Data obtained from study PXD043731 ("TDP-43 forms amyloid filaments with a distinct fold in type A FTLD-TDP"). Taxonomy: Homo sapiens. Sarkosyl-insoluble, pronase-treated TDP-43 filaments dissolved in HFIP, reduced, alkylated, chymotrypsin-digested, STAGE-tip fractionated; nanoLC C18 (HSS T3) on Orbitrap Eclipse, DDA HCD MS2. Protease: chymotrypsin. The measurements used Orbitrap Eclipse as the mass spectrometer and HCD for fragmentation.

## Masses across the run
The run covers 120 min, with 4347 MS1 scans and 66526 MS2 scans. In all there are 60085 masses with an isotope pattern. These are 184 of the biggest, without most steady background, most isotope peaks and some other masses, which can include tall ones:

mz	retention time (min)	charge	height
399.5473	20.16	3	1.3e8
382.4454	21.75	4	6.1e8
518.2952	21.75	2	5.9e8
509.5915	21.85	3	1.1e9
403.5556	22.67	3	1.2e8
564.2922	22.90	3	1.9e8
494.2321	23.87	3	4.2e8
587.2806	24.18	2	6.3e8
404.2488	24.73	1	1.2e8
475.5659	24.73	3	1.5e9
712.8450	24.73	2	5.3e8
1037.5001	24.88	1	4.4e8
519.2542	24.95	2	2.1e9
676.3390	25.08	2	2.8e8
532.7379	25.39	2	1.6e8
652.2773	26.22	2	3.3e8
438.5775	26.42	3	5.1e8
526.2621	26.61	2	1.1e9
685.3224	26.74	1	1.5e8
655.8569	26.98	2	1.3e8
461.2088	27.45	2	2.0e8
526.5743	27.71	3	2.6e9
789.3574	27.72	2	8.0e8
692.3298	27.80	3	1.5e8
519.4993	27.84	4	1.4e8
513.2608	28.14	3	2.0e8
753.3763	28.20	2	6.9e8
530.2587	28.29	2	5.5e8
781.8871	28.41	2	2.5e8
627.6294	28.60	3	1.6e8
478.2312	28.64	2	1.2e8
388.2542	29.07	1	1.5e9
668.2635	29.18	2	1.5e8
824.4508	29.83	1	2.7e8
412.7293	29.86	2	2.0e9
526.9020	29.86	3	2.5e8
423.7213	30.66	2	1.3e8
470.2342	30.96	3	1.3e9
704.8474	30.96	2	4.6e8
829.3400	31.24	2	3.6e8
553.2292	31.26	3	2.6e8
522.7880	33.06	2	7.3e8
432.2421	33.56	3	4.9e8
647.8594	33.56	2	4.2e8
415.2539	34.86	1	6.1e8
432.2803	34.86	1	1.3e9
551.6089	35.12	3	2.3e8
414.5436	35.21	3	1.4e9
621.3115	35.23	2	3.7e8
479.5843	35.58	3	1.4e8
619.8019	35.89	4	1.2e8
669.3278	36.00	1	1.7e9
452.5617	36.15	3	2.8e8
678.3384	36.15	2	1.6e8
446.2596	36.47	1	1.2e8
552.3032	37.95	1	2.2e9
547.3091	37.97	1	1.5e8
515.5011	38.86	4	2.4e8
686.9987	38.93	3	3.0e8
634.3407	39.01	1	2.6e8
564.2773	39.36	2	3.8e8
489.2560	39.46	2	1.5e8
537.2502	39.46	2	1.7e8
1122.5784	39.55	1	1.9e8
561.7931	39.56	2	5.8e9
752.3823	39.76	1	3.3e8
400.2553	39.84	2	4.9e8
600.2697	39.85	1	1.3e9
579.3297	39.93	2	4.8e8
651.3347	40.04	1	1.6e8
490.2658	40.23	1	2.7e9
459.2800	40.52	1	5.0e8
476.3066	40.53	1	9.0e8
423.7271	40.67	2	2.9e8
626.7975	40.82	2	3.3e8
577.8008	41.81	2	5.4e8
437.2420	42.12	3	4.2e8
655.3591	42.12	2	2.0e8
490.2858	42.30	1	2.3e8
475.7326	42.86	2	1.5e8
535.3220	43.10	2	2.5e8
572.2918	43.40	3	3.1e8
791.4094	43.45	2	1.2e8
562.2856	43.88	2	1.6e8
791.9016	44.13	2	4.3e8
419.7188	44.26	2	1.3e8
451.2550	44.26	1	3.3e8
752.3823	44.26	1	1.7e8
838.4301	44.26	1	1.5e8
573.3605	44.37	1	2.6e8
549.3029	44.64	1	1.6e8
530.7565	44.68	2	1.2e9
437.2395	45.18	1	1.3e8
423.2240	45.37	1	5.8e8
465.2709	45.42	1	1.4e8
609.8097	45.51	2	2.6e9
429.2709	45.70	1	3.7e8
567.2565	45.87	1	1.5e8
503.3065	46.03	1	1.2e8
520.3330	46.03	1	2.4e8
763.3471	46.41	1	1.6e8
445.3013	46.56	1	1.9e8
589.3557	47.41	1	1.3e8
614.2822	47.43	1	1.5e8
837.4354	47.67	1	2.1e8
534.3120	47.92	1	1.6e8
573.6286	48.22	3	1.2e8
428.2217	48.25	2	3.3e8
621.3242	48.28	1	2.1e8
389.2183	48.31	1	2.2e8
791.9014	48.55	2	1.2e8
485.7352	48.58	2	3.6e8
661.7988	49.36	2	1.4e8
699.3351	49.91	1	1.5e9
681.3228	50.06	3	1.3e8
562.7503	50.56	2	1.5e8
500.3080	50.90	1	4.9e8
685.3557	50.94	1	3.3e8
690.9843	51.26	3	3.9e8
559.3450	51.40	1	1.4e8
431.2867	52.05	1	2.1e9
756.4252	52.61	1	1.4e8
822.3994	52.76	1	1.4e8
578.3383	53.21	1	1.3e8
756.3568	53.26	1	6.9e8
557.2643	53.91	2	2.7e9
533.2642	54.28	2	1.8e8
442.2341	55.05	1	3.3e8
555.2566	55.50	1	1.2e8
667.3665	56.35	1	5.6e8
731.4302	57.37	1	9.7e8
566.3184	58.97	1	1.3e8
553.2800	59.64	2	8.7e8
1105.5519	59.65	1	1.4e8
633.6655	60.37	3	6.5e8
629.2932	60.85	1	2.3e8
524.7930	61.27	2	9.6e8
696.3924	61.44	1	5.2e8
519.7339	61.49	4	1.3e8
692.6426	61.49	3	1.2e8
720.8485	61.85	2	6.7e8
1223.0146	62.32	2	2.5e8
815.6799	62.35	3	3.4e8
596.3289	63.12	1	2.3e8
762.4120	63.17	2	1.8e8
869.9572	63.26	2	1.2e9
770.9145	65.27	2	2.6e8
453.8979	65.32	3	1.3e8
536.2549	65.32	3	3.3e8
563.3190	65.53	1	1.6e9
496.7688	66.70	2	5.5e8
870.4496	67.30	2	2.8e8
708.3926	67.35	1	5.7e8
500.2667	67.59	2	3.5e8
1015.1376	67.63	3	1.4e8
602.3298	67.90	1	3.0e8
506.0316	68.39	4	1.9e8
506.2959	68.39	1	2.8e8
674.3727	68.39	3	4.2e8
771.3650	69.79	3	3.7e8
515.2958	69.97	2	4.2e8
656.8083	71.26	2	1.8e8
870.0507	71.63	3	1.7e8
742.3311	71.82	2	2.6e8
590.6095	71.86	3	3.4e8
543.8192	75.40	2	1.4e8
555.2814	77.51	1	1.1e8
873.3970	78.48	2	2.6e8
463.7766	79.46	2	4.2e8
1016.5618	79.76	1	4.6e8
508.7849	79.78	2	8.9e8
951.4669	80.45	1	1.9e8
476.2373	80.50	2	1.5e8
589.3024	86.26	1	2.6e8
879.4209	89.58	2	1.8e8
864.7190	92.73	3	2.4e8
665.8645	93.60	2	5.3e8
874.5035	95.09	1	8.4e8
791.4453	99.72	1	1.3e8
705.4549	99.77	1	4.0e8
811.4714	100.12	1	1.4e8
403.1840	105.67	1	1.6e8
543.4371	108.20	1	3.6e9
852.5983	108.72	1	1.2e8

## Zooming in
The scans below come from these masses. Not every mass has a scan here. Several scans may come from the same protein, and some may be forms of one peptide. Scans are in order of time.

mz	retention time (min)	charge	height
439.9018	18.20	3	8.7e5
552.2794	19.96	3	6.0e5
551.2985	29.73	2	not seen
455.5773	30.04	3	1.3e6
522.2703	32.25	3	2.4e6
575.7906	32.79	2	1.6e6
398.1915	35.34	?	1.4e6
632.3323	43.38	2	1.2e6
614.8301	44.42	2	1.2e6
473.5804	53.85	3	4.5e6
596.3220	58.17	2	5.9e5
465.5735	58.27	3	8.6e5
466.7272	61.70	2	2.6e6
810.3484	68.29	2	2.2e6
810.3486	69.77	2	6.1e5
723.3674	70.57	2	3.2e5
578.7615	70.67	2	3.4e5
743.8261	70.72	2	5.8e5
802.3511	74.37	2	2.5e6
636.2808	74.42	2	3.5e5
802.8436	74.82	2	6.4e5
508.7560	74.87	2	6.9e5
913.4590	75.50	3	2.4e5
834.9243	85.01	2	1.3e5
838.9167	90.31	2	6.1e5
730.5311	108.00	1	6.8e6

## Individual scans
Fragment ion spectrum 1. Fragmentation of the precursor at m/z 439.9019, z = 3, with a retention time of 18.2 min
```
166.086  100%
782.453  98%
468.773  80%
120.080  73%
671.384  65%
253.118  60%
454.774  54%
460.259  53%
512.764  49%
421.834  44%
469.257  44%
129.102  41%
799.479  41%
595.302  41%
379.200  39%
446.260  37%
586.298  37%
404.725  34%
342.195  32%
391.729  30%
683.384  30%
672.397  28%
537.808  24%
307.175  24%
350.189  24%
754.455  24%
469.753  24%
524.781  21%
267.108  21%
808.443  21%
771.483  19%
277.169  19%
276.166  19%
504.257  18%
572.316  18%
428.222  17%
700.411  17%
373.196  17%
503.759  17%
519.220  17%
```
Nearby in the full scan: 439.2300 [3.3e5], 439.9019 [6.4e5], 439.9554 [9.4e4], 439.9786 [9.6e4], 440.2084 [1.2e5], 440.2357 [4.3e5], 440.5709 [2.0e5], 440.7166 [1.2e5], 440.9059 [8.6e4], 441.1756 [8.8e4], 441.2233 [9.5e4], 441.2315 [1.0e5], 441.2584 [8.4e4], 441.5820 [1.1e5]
Marked peaks: 166.086: y1 +F; 253.118: y2 +S; 519.220: y4 +HE; 595.302: y10²⁺; 700.411: b6; 799.479: b7 +V; 468.773: b8²⁺ +H; 586.298: y10-H2O²⁺; 683.384: b6-NH3; 342.195: b6-NH3²⁺; 782.453: b7-NH3; 391.729: b7-NH3²⁺; 460.259: b8-NH3²⁺; 524.781: b9-NH3²⁺; 771.483: a7; 267.108: internal HE; 120.080: imm. F
Likeliest peptide: KSRTQVVHESF
P(correct): 99%
Other contenders: none
Source protein: Myelin-associated glycoprotein (MAG, P20916)

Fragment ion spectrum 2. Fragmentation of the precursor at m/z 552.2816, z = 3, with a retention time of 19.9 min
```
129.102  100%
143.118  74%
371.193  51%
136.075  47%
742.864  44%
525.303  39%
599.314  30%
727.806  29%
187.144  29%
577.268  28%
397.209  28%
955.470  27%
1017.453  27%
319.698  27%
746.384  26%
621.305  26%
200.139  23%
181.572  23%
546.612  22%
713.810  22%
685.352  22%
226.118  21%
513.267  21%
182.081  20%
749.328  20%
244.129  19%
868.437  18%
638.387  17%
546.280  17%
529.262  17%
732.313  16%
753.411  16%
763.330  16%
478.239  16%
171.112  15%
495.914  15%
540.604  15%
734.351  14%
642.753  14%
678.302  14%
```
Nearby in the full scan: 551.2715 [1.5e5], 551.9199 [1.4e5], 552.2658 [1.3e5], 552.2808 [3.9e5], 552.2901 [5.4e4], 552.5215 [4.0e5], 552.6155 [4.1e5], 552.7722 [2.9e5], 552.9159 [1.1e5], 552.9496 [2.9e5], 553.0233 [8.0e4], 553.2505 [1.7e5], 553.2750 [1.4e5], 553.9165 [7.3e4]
Marked peaks: 182.081: y1 +Y; 397.209: y3 +KS; 525.303: y4 +K; 638.387: y5 +I; 319.698: y5²⁺; 753.411: y6 +D; 868.437: y7 +D; 955.470: y8 +S; 478.239: y8²⁺; 621.305: y11²⁺ +NAT; 685.352: y12²⁺ +K; 742.864: y13²⁺ +D; 171.112: b2 +GL; 599.314: b6; 1017.453: b10; 734.351: y13-NH3²⁺; 143.118: a2; 546.280: precursor-H2O³⁺; 546.612: precursor-NH3³⁺; 244.129: internal DK; 136.075: imm. Y
Likeliest peptide: GLDKNATSDDIKKSY
P(correct): 99%
Other contenders: none
Source protein: DnaJ homolog subfamily C member 5 (DNAJC5, Q9H3Z4)

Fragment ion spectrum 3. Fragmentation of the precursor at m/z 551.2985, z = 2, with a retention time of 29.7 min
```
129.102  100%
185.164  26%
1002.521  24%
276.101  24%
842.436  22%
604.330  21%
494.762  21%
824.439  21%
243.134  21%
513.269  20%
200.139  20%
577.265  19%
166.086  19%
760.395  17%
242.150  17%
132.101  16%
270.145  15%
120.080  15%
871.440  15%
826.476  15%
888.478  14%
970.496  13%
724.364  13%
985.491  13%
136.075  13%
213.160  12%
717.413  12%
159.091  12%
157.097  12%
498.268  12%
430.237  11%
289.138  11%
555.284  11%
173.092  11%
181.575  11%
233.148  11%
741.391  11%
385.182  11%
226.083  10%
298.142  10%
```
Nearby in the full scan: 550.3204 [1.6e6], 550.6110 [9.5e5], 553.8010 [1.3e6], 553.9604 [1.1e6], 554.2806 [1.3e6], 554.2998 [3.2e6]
Marked peaks: 132.101: y1 +L; 604.330: y5; 717.413: y6 +L; 1002.521: y9 +GNN; 157.097: b2 +VG; 385.182: b4 +NN; 498.268: b5 +L; 741.391: b7 +KD; 842.436: b8 +T; 970.496: b9 +Q; 242.150: y2-H2O; 243.134: y2-NH3; 985.491: y9-NH3; 724.364: b7-NH3; 129.102: a2
Likeliest peptide: VGNNLKDTQL
P(correct): 99%
Other contenders: none
Source protein: Calcineurin subunit B type 1 (PPP3R1, P63098)

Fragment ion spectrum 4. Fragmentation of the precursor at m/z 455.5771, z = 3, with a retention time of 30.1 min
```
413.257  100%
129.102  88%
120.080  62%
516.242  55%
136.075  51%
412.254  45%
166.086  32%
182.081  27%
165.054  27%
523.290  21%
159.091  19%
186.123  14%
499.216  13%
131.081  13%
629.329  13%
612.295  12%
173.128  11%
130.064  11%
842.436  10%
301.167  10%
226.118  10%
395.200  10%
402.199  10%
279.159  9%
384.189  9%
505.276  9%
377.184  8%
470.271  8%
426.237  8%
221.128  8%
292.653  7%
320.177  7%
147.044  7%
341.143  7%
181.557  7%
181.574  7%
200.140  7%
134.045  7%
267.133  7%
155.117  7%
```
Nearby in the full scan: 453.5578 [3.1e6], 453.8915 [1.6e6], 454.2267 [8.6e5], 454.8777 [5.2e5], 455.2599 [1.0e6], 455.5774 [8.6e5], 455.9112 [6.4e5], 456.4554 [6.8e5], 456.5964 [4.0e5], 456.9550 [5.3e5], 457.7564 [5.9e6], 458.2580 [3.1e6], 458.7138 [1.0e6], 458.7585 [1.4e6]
Marked peaks: 166.086: y1 +F; 267.133: y2 +T; 395.200: y3 +Q; 523.290: y4 +K; 402.199: b4; 516.242: b5 +N; 629.329: b6 +I; 842.436: b8 +NV; 377.184: y3-H2O; 505.276: y4-H2O; 384.189: b4-H2O; 499.216: b5-NH3; 612.295: b6-NH3; 131.081: a2; 470.271: internal NVKQ; 120.080: imm. F
Likeliest peptide: SAKDNINVKQTF
P(correct): 99%
Other contenders: none
Source protein: Ras-related protein Rab-3A (RAB3A, P20336) (or a close relative)

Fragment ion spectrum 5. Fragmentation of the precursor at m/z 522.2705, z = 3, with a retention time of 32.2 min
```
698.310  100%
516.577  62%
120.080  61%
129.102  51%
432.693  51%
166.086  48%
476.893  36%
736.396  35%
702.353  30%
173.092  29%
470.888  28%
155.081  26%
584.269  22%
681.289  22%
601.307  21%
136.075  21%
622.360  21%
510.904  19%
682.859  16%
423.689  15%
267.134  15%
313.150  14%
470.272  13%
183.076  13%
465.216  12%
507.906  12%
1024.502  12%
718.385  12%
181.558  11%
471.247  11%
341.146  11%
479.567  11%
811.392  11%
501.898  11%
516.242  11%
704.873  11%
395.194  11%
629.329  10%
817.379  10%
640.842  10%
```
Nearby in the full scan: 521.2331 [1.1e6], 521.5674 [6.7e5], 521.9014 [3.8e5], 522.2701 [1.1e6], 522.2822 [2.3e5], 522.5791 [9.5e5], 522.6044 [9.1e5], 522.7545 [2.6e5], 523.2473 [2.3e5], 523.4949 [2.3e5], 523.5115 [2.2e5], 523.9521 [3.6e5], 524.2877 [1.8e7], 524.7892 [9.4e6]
Against scan 4, this peptide measures about 200.08 Da heavier. Shared peaks include scan 4's y1, y2 and y3.
Marked peaks: 166.086: y1 +F; 267.134: y2 +T; 395.194: y3 +Q; 622.360: y5 +VK; 736.396: y6 +N; 682.859: y12²⁺; 718.385: y13²⁺ +A; 183.076: b2-H2O; 341.146: b4-H2O; 584.269: b6-H2O; 698.310: b7-H2O; 811.392: b8-H2O; 1024.502: b10-H2O; 640.842: b12-H2O²⁺; 173.092: a2; 470.272: internal NVKQ; 120.080: imm. F
Likeliest peptide: EASAKDNINVKQTF
P(correct): 99%
Other contenders: none
Source protein: Ras-related protein Rab-3A (RAB3A, P20336)

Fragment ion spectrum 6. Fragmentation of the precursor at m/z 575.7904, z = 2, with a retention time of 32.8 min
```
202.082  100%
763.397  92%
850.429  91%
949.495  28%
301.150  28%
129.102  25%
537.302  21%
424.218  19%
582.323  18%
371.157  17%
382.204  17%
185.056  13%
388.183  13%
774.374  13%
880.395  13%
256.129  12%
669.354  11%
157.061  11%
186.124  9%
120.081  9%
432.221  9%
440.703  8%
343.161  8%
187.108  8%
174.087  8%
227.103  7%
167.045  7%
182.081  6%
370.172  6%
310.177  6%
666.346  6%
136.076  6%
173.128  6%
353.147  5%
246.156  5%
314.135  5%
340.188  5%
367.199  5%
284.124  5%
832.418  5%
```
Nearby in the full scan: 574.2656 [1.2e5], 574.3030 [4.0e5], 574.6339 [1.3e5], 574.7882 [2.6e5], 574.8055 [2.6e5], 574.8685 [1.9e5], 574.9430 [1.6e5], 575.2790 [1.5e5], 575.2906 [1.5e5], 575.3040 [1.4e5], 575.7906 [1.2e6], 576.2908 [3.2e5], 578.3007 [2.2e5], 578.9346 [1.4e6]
Marked peaks: 182.081: y1 +Y; 310.177: y2 +K; 367.199: y3 +G; 424.218: y4 +G; 537.302: y5 +L; 666.346: y6 +E; 763.397: y7 +P; 382.204: y7²⁺; 850.429: y8 +S; 949.495: y9 +V; 202.082: b2 +SN; 301.150: b3 +V; 388.183: b4 +S; 832.418: y8-H2O; 185.056: b2-NH3; 284.124: b3-NH3; 370.172: b4-H2O; 371.157: b4-NH3; 174.087: a2; 186.124: internal GK; 187.108: internal VS; 227.103: internal PE; 314.135: internal SPE; 340.188: internal PEL; 582.323: internal PELGGK; 136.076: imm. Y
Likeliest peptide: SNVSPELGGKY
P(correct): 99%
Other contenders: none
Source protein: Myelin-associated glycoprotein (MAG, P20916)

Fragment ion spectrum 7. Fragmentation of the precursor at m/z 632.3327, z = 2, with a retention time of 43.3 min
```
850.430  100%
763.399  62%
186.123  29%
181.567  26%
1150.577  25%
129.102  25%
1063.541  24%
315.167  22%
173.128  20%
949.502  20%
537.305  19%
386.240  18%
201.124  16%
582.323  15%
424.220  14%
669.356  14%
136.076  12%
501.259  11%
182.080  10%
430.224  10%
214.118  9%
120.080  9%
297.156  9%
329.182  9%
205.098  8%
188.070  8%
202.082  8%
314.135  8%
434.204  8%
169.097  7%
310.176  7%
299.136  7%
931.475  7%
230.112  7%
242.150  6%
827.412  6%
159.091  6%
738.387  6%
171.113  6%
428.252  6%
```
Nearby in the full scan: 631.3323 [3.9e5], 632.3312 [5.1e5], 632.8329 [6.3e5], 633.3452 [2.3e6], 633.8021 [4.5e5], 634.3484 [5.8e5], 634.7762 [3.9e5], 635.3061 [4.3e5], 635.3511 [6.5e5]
Relative to scan 6, the neutral mass is about 113.08 Da heavier. Shared peaks include that scan's y1, y2, y4, y5, y7, y8 and y9. Moved by the same mass: that scan's b2 to 315.167 (b3 here).
Marked peaks: 182.080: y1 +Y; 310.176: y2 +K; 424.220: y4 +GG; 537.305: y5 +L; 763.399: y7 +PE; 850.430: y8 +S; 949.502: y9 +V; 1063.541: y10 +N; 1150.577: y11 +S; 201.124: b2 +LS; 315.167: b3 +N; 297.156: b3-H2O; 173.128: a2; 171.113: internal LG; 186.123: internal GK; 202.082: internal SN; 214.118: internal NV; 314.135: internal SPE; 582.323: internal PELGGK; 136.076: imm. Y
Likeliest peptide: LSNVSPELGGKY
P(correct): 99%
Other contenders: none
Source protein: Myelin-associated glycoprotein (MAG, P20916)

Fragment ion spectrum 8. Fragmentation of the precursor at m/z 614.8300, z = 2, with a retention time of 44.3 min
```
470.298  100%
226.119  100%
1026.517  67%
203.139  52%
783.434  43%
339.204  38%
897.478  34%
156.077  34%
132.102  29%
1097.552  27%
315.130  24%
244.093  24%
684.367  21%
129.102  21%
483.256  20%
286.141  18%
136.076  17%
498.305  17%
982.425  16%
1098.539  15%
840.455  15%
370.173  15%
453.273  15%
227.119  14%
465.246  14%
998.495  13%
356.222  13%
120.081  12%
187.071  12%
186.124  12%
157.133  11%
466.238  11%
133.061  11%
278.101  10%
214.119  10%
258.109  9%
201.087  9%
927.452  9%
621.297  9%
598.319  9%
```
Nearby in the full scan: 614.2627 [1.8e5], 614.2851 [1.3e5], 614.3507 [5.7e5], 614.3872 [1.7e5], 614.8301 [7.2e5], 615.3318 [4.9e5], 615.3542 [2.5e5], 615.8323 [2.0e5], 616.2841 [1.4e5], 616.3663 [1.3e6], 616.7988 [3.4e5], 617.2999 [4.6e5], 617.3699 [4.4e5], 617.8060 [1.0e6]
Marked peaks: 132.102: y1 +L; 203.139: y2 +A; 186.124: b2 +GK; 498.305: b5 +VNV; 684.367: b7 +DA; 783.434: b8 +V; 840.455: b9 +G; 897.478: b10 +G; 1026.517: b11 +E; 1097.552: b12 +A; 598.319: y7-H2O; 927.452: y10-NH3; 214.119: internal VGG; 244.093: internal GGE; 258.109: internal GEA; 286.141: internal VDA; 315.130: internal GGEA
Likeliest peptide: GKVNVDAVGGEAL
P(correct): 99%
Other contenders: none
Source protein: Hemoglobin subunit delta (HBD, P02042) (or a close relative)

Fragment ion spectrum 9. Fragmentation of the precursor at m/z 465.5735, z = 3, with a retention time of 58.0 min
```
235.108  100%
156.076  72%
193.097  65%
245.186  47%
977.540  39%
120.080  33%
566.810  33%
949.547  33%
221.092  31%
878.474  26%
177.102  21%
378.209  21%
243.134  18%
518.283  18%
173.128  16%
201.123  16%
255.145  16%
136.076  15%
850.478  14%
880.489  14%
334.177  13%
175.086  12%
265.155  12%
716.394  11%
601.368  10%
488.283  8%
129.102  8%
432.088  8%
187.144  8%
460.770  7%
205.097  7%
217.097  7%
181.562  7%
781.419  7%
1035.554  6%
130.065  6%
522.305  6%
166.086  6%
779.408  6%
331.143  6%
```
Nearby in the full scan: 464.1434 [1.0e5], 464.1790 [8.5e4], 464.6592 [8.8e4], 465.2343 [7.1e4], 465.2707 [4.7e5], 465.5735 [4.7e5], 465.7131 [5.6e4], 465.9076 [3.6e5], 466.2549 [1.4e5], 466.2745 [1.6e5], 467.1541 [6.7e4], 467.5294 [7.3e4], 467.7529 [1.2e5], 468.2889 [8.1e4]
Marked peaks: 156.076: y1 +H; 255.145: y2 +V; 522.305: y5 +PAV; 460.770: y8²⁺ +ELR; 1035.554: y9 +D; 518.283: y9²⁺; 566.810: y10²⁺ +P; 378.209: y10³⁺; 235.108: a2; 120.080: imm. F
Likeliest peptide: DFPDELRPAVVH
P(correct): 99%
Other contenders: none
Source protein: Myelin-associated glycoprotein (MAG, P20916)

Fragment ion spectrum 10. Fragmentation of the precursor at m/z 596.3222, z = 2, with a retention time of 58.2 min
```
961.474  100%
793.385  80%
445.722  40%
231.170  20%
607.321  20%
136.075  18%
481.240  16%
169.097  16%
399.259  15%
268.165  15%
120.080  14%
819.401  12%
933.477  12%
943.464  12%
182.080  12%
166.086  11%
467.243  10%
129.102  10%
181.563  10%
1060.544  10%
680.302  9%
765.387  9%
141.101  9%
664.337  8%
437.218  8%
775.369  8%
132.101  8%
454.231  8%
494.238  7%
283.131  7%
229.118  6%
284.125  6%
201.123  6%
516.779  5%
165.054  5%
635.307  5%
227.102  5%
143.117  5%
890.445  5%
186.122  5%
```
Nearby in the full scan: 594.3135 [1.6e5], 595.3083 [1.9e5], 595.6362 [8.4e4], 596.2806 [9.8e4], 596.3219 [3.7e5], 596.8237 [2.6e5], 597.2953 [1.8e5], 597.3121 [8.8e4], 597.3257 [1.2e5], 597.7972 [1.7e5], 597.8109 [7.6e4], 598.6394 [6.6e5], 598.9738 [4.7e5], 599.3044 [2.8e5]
Marked peaks: 132.101: y1 +L; 231.170: y2 +V; 399.259: y4 +PA; 437.218: b4; 494.238: b5 +G; 607.321: b6 +L; 664.337: b7 +G; 793.385: b8 +E; 890.445: b9 +P; 445.722: b9²⁺; 961.474: b10 +A; 481.240: b10²⁺; 1060.544: b11 +V; 775.369: b8-H2O; 943.464: b10-H2O; 143.117: a2; 765.387: a8; 933.477: a10; 141.101: internal PA-CO; 169.097: internal PA; 227.102: internal EP; 268.165: internal PAV; 284.125: internal GEP
Likeliest peptide: LGHEGLGEPAVL
P(correct): 99%
Other contenders: none
Source protein: Myelin-associated glycoprotein (MAG, P20916)

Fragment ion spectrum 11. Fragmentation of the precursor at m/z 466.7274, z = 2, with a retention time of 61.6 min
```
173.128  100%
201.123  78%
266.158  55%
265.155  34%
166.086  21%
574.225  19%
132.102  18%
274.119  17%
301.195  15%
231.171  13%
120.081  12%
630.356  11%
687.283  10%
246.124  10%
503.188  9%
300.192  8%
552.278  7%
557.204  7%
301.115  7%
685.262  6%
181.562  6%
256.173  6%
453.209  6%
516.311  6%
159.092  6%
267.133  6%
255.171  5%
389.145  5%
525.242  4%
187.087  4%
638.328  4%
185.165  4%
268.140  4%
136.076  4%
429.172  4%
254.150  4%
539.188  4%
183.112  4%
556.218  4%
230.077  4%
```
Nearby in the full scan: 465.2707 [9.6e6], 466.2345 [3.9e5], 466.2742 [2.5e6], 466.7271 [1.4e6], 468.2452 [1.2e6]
Marked peaks: 132.102: y1 +L; 231.171: y2 +V; 274.119: b2 +SW; 389.145: b3 +D; 503.188: b4 +N; 574.225: b5 +A; 556.218: b5-H2O; 557.204: b5-NH3; 685.262: b6-NH3; 246.124: a2; 301.115: internal DNA; 429.172: internal DNAQ; 159.092: imm. W
Likeliest peptide: SWDNAQVL
P(correct): 70%
Other contenders: SWDNAQVI 25%
Leucine and isoleucine cannot be told apart here.
Source protein: Ras-related protein Rab-3A (RAB3A, P20336) (or a close relative)

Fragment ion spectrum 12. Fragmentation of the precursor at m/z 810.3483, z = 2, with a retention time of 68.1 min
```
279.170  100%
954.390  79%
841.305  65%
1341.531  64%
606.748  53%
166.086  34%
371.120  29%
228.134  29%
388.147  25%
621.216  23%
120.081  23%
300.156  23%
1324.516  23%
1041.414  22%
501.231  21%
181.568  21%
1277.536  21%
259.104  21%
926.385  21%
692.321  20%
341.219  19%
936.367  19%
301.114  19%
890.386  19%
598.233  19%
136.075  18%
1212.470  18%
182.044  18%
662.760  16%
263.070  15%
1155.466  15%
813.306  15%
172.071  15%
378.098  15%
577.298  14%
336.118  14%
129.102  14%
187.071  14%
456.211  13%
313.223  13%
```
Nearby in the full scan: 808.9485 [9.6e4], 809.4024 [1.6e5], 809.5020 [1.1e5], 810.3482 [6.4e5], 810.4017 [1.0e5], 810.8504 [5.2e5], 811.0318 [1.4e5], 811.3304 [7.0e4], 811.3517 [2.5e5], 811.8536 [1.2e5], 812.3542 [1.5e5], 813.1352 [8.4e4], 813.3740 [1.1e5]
Marked peaks: 166.086: y1 +F; 279.170: y2 +L; 263.070: b2 +DM[Oxidation]; 378.098: b3 +D; 621.216: b5 +KD; 841.305: b7 +GY; 954.390: b8 +I; 1041.414: b9 +S; 1155.466: b10 +N; 1212.470: b11 +G; 606.748: b11²⁺; 1341.531: b12 +E; 890.386: b8-CH4SO; 936.367: b8-H2O; 598.233: b11-NH3²⁺; 1277.536: b12-CH4SO; 1324.516: b12-NH3; 662.760: b12-NH3²⁺; 813.306: a7; 172.071: internal NG; 187.071: internal GE; 259.104: internal SNG; 300.156: internal GEL; 301.114: internal NGE; 336.118: internal DGY; 388.147: internal SNGE; 120.081: imm. F; 136.075: imm. Y
Likeliest peptide: DM[Oxidation]DKDGYISNGELF
P(correct): 99%
Other contenders: none
Source protein: Calcineurin subunit B type 1 (PPP3R1, P63098) (or a close relative)

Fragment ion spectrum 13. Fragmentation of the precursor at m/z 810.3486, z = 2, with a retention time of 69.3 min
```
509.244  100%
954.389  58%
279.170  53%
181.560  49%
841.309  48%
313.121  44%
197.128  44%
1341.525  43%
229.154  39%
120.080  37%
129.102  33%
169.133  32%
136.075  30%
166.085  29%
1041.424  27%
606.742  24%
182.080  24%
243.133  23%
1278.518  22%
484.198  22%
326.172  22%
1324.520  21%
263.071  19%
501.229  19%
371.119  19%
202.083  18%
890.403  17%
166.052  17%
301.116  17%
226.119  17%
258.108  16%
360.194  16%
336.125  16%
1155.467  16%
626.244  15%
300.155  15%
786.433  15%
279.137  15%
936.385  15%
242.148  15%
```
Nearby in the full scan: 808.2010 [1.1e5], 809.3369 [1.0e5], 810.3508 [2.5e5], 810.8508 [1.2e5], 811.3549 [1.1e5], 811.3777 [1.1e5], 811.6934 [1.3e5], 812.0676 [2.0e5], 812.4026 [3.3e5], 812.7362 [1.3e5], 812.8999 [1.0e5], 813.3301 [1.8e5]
Same precursor as scan 12. Shared peaks include scan 12's b7, b8, b9, b10, b11²⁺, b12, y1 and y2.
Marked peaks: 166.085: y1 +F; 279.170: y2 +L; 263.071: b2 +DM[Oxidation]; 841.309: b7; 954.389: b8 +I; 1041.424: b9 +S; 1155.467: b10 +N; 606.742: b11²⁺ +G; 1341.525: b12 +E; 936.385: b8-H2O; 1324.520: b12-NH3; 300.155: internal GEL; 301.116: internal NGE; 120.080: imm. F; 136.075: imm. Y
Likeliest peptide: DM[Oxidation]DKDGYISNGELF
P(correct): 99%
Other contenders: none
Source protein: Calcineurin subunit B type 1 (PPP3R1, P63098) (or a close relative)

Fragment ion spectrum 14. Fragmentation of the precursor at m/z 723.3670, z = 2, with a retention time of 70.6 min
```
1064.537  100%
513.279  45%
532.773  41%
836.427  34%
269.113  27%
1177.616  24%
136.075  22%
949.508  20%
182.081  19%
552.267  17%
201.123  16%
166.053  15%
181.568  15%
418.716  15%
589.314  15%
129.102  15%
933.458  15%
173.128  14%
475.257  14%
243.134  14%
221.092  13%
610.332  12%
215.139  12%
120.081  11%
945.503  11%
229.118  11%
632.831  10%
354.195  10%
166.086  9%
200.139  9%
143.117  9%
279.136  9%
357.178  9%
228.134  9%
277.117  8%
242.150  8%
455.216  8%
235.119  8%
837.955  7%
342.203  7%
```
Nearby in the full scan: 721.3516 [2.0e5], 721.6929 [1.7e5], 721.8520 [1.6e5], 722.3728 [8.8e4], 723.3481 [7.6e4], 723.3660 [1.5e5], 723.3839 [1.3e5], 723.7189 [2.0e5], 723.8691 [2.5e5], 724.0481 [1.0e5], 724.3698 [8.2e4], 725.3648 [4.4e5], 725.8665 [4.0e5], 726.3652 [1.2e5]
Marked peaks: 182.081: y1 +Y; 269.113: y2 +S; 933.458: y8; 513.279: b5; 610.332: b6 +P; 354.195: b7²⁺ +P; 836.427: b8 +E; 418.716: b8²⁺; 949.508: b9 +L; 475.257: b9²⁺; 1064.537: b10 +D; 532.773: b10²⁺; 1177.616: b11 +L; 589.314: b11²⁺; 632.831: b12²⁺ +S; 143.117: a2; 173.128: internal LS-CO; 201.123: internal LS; 215.139: internal EL-CO; 229.118: internal LD; 243.134: internal EL; 342.203: internal LDL; 455.216: internal PELD; 552.267: internal PPELD; 136.075: imm. Y
Likeliest peptide: GLRGEPPELDLSY
P(correct): 99%
Other contenders: none
Source protein: Myelin-associated glycoprotein (MAG, P20916)

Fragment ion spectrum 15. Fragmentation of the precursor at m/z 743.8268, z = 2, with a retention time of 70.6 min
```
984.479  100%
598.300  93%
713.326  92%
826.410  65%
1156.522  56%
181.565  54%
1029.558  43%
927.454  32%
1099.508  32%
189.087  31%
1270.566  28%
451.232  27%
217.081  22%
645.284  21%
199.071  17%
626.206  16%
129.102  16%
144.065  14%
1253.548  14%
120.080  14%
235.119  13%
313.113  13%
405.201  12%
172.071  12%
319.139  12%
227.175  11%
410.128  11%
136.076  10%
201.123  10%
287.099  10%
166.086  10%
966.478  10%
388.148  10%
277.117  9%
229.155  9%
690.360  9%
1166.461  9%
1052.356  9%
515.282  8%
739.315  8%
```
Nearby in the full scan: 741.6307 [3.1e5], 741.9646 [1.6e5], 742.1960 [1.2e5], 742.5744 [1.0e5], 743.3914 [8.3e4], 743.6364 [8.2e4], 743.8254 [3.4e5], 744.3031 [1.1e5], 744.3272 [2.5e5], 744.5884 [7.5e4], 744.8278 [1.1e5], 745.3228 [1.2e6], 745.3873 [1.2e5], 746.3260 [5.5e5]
Marked peaks: 166.086: y1 +F; 451.232: y3 +RE; 598.300: y4 +F; 713.326: y5 +D; 826.410: y6 +I; 927.454: y7 +T; 984.479: y8 +G; 1099.508: y9 +D; 1156.522: y10 +G; 1270.566: y11 +N; 217.081: b2 +DT; 388.148: b4 +NG; 277.117: y2-H2O; 405.201: y6-NH3²⁺; 966.478: y8-H2O; 1253.548: y11-NH3; 199.071: b2-H2O; 313.113: b3-H2O; 189.087: a2; 172.071: internal NG; 287.099: internal NGD; 120.080: imm. F
Likeliest peptide: DTNGDGTIDFREF
P(correct): 99%
Other contenders: none
Source protein: Hippocalcin-like protein 1 (HPCAL1, P37235)

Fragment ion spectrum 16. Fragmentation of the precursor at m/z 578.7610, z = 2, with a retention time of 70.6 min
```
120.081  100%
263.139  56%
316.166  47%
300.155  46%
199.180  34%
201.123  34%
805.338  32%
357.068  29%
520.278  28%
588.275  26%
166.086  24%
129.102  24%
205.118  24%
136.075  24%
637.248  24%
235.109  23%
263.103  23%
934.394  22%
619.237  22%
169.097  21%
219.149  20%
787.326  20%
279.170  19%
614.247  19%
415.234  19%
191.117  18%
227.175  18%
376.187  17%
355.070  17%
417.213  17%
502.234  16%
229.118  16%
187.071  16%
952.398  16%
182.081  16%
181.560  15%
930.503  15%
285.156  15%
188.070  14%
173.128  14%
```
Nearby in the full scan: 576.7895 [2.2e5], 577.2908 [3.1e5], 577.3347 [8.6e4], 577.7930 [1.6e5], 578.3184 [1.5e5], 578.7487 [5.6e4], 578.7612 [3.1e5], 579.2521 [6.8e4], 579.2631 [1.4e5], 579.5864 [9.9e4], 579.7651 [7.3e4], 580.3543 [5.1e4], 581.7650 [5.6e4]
Marked peaks: 205.118: y2 +VS; 520.278: y5 +PAF; 187.071: b2 +AD; 637.248: b6; 805.338: b8 +PA; 952.398: b9 +F; 619.237: b6-H2O; 787.326: b8-H2O; 934.394: b9-H2O; 316.166: internal PAF; 415.234: internal PAFV; 417.213: internal FTPA; 120.081: imm. F
Likeliest peptide: ADDSFTPAFVS
P(correct): 80%
Other contenders: none
Source protein: Ras-related protein Rab-3A (RAB3A, P20336) (or a close relative), if the peptide is right

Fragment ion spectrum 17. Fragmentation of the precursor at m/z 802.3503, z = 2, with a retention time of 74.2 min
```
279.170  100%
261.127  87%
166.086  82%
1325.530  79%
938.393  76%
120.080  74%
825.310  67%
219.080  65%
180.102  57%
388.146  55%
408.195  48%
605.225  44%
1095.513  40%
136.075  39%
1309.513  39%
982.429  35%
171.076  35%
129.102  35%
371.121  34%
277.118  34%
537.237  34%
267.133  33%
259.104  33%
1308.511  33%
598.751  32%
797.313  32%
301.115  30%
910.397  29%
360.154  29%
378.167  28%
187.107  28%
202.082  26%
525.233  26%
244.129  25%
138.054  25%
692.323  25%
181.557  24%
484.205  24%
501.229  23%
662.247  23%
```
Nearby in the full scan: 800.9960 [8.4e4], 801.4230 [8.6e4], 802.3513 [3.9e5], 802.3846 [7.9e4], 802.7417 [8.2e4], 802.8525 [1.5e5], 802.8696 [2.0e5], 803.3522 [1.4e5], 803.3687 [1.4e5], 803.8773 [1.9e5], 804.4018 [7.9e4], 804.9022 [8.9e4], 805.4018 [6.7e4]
Relative to scan 12, the neutral mass is about 16.00 Da lighter. Recurring here: that scan's y1 and y2. Shifted by that mass, divided by the ion's charge: scan 12's b5 to 605.225, b7 to 825.310, b8 to 938.393, b11²⁺ to 598.751, b12 to 1325.530.
Marked peaks: 166.086: y1 +F; 279.170: y2 +L; 605.225: b5; 662.247: b6 +G; 825.310: b7 +Y; 938.393: b8 +I; 598.751: b11²⁺ +SNG; 1325.530: b12 +E; 1308.511: b12-NH3; 219.080: a2; 797.313: a7; 910.397: a8; 202.082: internal SN; 244.129: internal DK; 259.104: internal SNG; 301.115: internal NGE; 388.146: internal SNGE; 120.080: imm. F; 136.075: imm. Y; 1309.513: b12-NH3 iso1
Likeliest peptide: DMDKDGYISNGELF
P(correct): 99%
Other contenders: none
Source protein: Calcineurin subunit B type 1 (PPP3R1, P63098) (or a close relative)

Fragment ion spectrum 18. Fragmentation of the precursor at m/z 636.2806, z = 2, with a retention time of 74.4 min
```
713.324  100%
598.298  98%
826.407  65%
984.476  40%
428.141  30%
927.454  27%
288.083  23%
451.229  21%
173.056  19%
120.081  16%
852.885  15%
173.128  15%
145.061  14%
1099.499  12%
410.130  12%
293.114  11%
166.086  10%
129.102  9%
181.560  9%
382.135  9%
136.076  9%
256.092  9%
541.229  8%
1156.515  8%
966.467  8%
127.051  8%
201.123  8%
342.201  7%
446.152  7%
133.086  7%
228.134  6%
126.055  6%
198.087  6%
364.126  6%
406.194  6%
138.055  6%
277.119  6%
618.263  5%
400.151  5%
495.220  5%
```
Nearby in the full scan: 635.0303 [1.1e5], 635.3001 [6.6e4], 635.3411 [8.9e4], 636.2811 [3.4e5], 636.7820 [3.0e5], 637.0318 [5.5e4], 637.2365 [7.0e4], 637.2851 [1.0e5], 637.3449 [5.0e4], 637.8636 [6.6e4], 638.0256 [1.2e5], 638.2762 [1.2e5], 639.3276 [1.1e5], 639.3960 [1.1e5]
Marked peaks: 166.086: y1 +F; 927.454: y7; 984.476: y8 +G; 1099.499: y9 +D; 1156.515: y10 +G; 173.056: b2 +DG; 288.083: b3 +D; 277.119: y2-H2O; 966.467: y8-H2O; 145.061: a2; 120.081: imm. F
Likeliest peptide: DGDGRISFEEF
P(correct): 99%
Other contenders: none
Source protein: Calcineurin subunit B type 1 (PPP3R1, P63098)

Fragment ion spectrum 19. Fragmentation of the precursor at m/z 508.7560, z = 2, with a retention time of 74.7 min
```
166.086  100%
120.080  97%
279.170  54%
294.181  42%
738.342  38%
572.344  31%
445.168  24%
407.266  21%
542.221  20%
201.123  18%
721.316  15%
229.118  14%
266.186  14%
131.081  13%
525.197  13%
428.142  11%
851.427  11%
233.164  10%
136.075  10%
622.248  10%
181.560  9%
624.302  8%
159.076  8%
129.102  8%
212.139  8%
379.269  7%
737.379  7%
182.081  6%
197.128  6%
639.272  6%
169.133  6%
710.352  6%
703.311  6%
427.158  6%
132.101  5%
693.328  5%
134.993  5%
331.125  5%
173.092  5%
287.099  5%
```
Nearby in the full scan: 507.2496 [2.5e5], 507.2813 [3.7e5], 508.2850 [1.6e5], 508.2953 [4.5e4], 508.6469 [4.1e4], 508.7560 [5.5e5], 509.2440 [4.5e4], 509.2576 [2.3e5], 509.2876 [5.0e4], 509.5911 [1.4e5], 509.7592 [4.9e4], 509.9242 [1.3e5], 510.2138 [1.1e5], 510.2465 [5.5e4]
Marked peaks: 166.086: y1 +F; 279.170: y2 +L; 572.344: y5 +PPV; 159.076: b2 +SA; 331.125: b4 +GD; 445.168: b5 +N; 542.221: b6 +P; 639.272: b7 +P; 738.342: b8 +V; 851.427: b9 +L; 427.158: b5-H2O; 428.142: b5-NH3; 525.197: b6-NH3; 622.248: b7-NH3; 721.316: b8-NH3; 131.081: a2; 710.352: a8; 169.133: internal PV-CO; 197.128: internal PV; 287.099: internal GDN; 294.181: internal PPV; 407.266: internal PPVL; 120.080: imm. F
Likeliest peptide: SAGDNPPVLF
P(correct): 99%
Other contenders: none
Source protein: Myelin-associated glycoprotein (MAG, P20916)

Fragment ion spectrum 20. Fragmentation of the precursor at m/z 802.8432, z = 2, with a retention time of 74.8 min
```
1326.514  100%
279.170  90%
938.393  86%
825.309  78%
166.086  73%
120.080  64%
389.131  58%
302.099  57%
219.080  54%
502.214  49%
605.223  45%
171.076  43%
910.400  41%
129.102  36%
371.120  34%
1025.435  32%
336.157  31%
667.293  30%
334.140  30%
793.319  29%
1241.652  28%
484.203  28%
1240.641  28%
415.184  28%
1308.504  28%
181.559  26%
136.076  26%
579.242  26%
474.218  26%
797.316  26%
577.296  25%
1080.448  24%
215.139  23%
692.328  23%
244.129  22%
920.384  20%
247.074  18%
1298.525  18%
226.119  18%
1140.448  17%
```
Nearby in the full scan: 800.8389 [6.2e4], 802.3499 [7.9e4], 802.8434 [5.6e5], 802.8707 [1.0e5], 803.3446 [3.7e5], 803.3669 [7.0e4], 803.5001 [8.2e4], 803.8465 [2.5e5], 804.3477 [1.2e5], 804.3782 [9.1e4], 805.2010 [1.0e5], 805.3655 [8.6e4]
Against scan 17, the neutral mass is about 0.99 Da heavier. The peaks in common include scan 17's b5, b7, b8, y1 and y2. Shifted by that mass: scan 17's b12 to 1326.514.
Marked peaks: 166.086: y1 +F; 279.170: y2 +L; 667.293: y6; 247.074: b2 +DM; 605.223: b5 +DKD; 825.309: b7 +GY; 938.393: b8 +I; 1140.448: b10 +SN[Deamidated]; 1326.514: b12 +GE; 920.384: b8-H2O; 1308.504: b12-H2O; 219.080: a2; 797.316: a7; 910.400: a8; 1298.525: a12; 244.129: internal DK; 302.099: internal N[Deamidated]GE; 389.131: internal SN[Deamidated]GE; 415.184: internal N[Deamidated]GEL; 120.080: imm. F; 136.076: imm. Y
Likeliest peptide: DMDKDGYISN[Deamidated]GELF
P(correct): 98%
Other contenders: none
Source protein: Calcineurin subunit B type 1 (PPP3R1, P63098) (or a close relative)

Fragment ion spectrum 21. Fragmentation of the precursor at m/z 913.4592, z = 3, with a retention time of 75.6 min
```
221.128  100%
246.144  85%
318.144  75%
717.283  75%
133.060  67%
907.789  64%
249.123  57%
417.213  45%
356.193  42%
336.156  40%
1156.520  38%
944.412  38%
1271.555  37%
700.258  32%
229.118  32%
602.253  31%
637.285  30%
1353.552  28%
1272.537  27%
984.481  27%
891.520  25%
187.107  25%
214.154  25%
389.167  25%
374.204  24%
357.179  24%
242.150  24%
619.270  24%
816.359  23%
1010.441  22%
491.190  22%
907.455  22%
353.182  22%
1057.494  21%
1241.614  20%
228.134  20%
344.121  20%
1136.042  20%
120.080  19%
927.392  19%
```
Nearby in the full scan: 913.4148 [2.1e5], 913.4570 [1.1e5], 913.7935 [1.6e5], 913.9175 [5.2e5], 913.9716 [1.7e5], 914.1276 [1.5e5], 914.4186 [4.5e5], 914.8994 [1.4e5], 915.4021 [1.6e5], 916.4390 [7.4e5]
Marked peaks: 984.481: y8; 1156.520: y10 +GD; 1271.555: y11 +D; 1241.614: y22²⁺; 353.182: b3-NH3; 907.455: precursor-H2O³⁺; 907.789: precursor-NH3³⁺; 120.080: imm. F
Likeliest peptide: QQIVDKTIINADKDGDGRISFEEF
P(correct): 60%
Other contenders: none
Source protein: Calcineurin subunit B type 1 (PPP3R1, P63098), if the peptide is right

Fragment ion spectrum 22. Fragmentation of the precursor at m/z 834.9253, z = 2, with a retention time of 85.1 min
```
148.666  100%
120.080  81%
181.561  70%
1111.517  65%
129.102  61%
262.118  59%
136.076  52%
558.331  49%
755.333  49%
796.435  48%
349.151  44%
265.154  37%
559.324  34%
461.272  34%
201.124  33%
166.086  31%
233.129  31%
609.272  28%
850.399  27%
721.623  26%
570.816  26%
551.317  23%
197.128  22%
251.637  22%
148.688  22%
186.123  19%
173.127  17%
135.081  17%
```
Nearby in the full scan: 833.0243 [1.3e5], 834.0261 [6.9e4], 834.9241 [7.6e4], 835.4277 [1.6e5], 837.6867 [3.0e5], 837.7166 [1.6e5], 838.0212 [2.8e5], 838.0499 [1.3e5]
Marked peaks: 166.086: y1 +F; 265.154: y2 +V; 461.272: y4 +PV; 558.331: y5 +P; 262.118: b2 +FN; 349.151: b3 +S; 609.272: b5 +PY; 1111.517: b9; 197.128: internal PV; 120.080: imm. F; 136.076: imm. Y
Likeliest peptide: FNSPYPKNYPPVVF
P(correct): 99%
Other contenders: none
Source protein: Myelin-associated glycoprotein (MAG, P20916)

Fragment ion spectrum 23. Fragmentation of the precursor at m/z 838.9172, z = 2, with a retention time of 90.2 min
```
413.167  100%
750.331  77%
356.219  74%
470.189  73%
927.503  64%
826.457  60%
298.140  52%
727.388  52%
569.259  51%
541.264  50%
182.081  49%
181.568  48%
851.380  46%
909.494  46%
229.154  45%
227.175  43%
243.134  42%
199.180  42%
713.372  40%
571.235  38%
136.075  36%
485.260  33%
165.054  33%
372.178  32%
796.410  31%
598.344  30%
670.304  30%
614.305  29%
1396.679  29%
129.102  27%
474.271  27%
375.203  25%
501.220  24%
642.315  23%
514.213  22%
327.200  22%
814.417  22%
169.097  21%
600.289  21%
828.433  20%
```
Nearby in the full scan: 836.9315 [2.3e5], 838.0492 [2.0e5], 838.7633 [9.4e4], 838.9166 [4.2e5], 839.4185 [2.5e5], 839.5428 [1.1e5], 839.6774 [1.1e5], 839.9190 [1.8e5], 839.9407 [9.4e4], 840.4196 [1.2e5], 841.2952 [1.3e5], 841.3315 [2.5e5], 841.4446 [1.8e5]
Marked peaks: 182.081: y1 +Y; 750.331: y7; 851.380: y8 +T; 227.175: b2 +LL; 356.219: b3 +E; 598.344: b5 +LE; 727.388: b6 +E; 826.457: b7 +V; 927.503: b8 +T; 1396.679: b13; 909.494: b8-H2O; 199.180: a2; 298.140: internal PAE; 372.178: internal ELE; 413.167: internal PAED; 470.189: internal PAEDG; 485.260: internal LELE; 501.220: internal ELEE; 569.259: internal PAEDGV; 136.075: imm. Y
Likeliest peptide: LLELEEVTPAEDGVY
P(correct): 98%
Other contenders: none
Source protein: Myelin-associated glycoprotein (MAG, P20916)

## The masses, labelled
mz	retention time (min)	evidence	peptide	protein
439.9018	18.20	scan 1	KSRTQVVHESF	MAG
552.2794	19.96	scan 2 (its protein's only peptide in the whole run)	GLDKNATSDDIKKSY	DNAJC5 (rests on one peptide)
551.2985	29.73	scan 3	VGNNLKDTQL	PPP3R1
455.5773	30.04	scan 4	SAKDNINVKQTF	RAB3A (or a close relative)
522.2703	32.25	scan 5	EASAKDNINVKQTF	RAB3A
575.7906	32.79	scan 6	SNVSPELGGKY	MAG
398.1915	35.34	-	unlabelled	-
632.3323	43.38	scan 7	LSNVSPELGGKY	MAG
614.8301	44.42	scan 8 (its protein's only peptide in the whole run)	GKVNVDAVGGEAL	HBD (or a close relative) (rests on one peptide)
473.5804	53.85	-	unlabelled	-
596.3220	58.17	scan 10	LGHEGLGEPAVL	MAG
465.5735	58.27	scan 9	DFPDELRPAVVH	MAG
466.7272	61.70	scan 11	SWDNAQVL (I or L uncertain)	RAB3A (or a close relative)
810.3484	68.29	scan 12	DM[Oxidation]DKDGYISNGELF	PPP3R1 (or a close relative)
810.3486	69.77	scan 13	DM[Oxidation]DKDGYISNGELF	PPP3R1 (or a close relative)
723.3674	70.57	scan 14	GLRGEPPELDLSY	MAG
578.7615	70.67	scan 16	ADDSFTPAFVS (uncertain)	RAB3A (or a close relative), if the peptide is right
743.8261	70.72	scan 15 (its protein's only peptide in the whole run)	DTNGDGTIDFREF	HPCAL1 (rests on one peptide)
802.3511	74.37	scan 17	DMDKDGYISNGELF	PPP3R1 (or a close relative)
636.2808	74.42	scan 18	DGDGRISFEEF	PPP3R1
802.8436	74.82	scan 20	DMDKDGYISN[Deamidated]GELF	PPP3R1 (or a close relative)
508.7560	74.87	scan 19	SAGDNPPVLF	MAG
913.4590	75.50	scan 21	QQIVDKTIINADKDGDGRISFEEF (uncertain)	PPP3R1, if the peptide is right
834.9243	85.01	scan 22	FNSPYPKNYPPVVF	MAG
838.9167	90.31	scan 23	LLELEEVTPAEDGVY	MAG
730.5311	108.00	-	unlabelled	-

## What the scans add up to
- Scans 1, 6, 7, 9, 10, 14, 19, 22 and 23: 9 peptides of Myelin-associated glycoprotein (MAG, P20916). These scans cover residues 45-56, 61-85, 104-115, 175-186, 289-303, 549-558 and 585-597 of its 626 residues.
- Scans 3, 12, 13, 17, 18 and 20: 3 peptides of Calcineurin subunit B type 1 (PPP3R1, P63098). These scans cover residues 100-113, 120-129 and 143-153 of its 170 residues. 1 of the peptides could also come from a close relative. Scan 21 may belong here too.
- Scans 4, 5 and 11: 3 peptides of Ras-related protein Rab-3A (RAB3A, P20336). These scans cover residues 124-131 and 163-176 of its 220 residues. 2 of the peptides could also come from a close relative. Scan 16 may belong here too.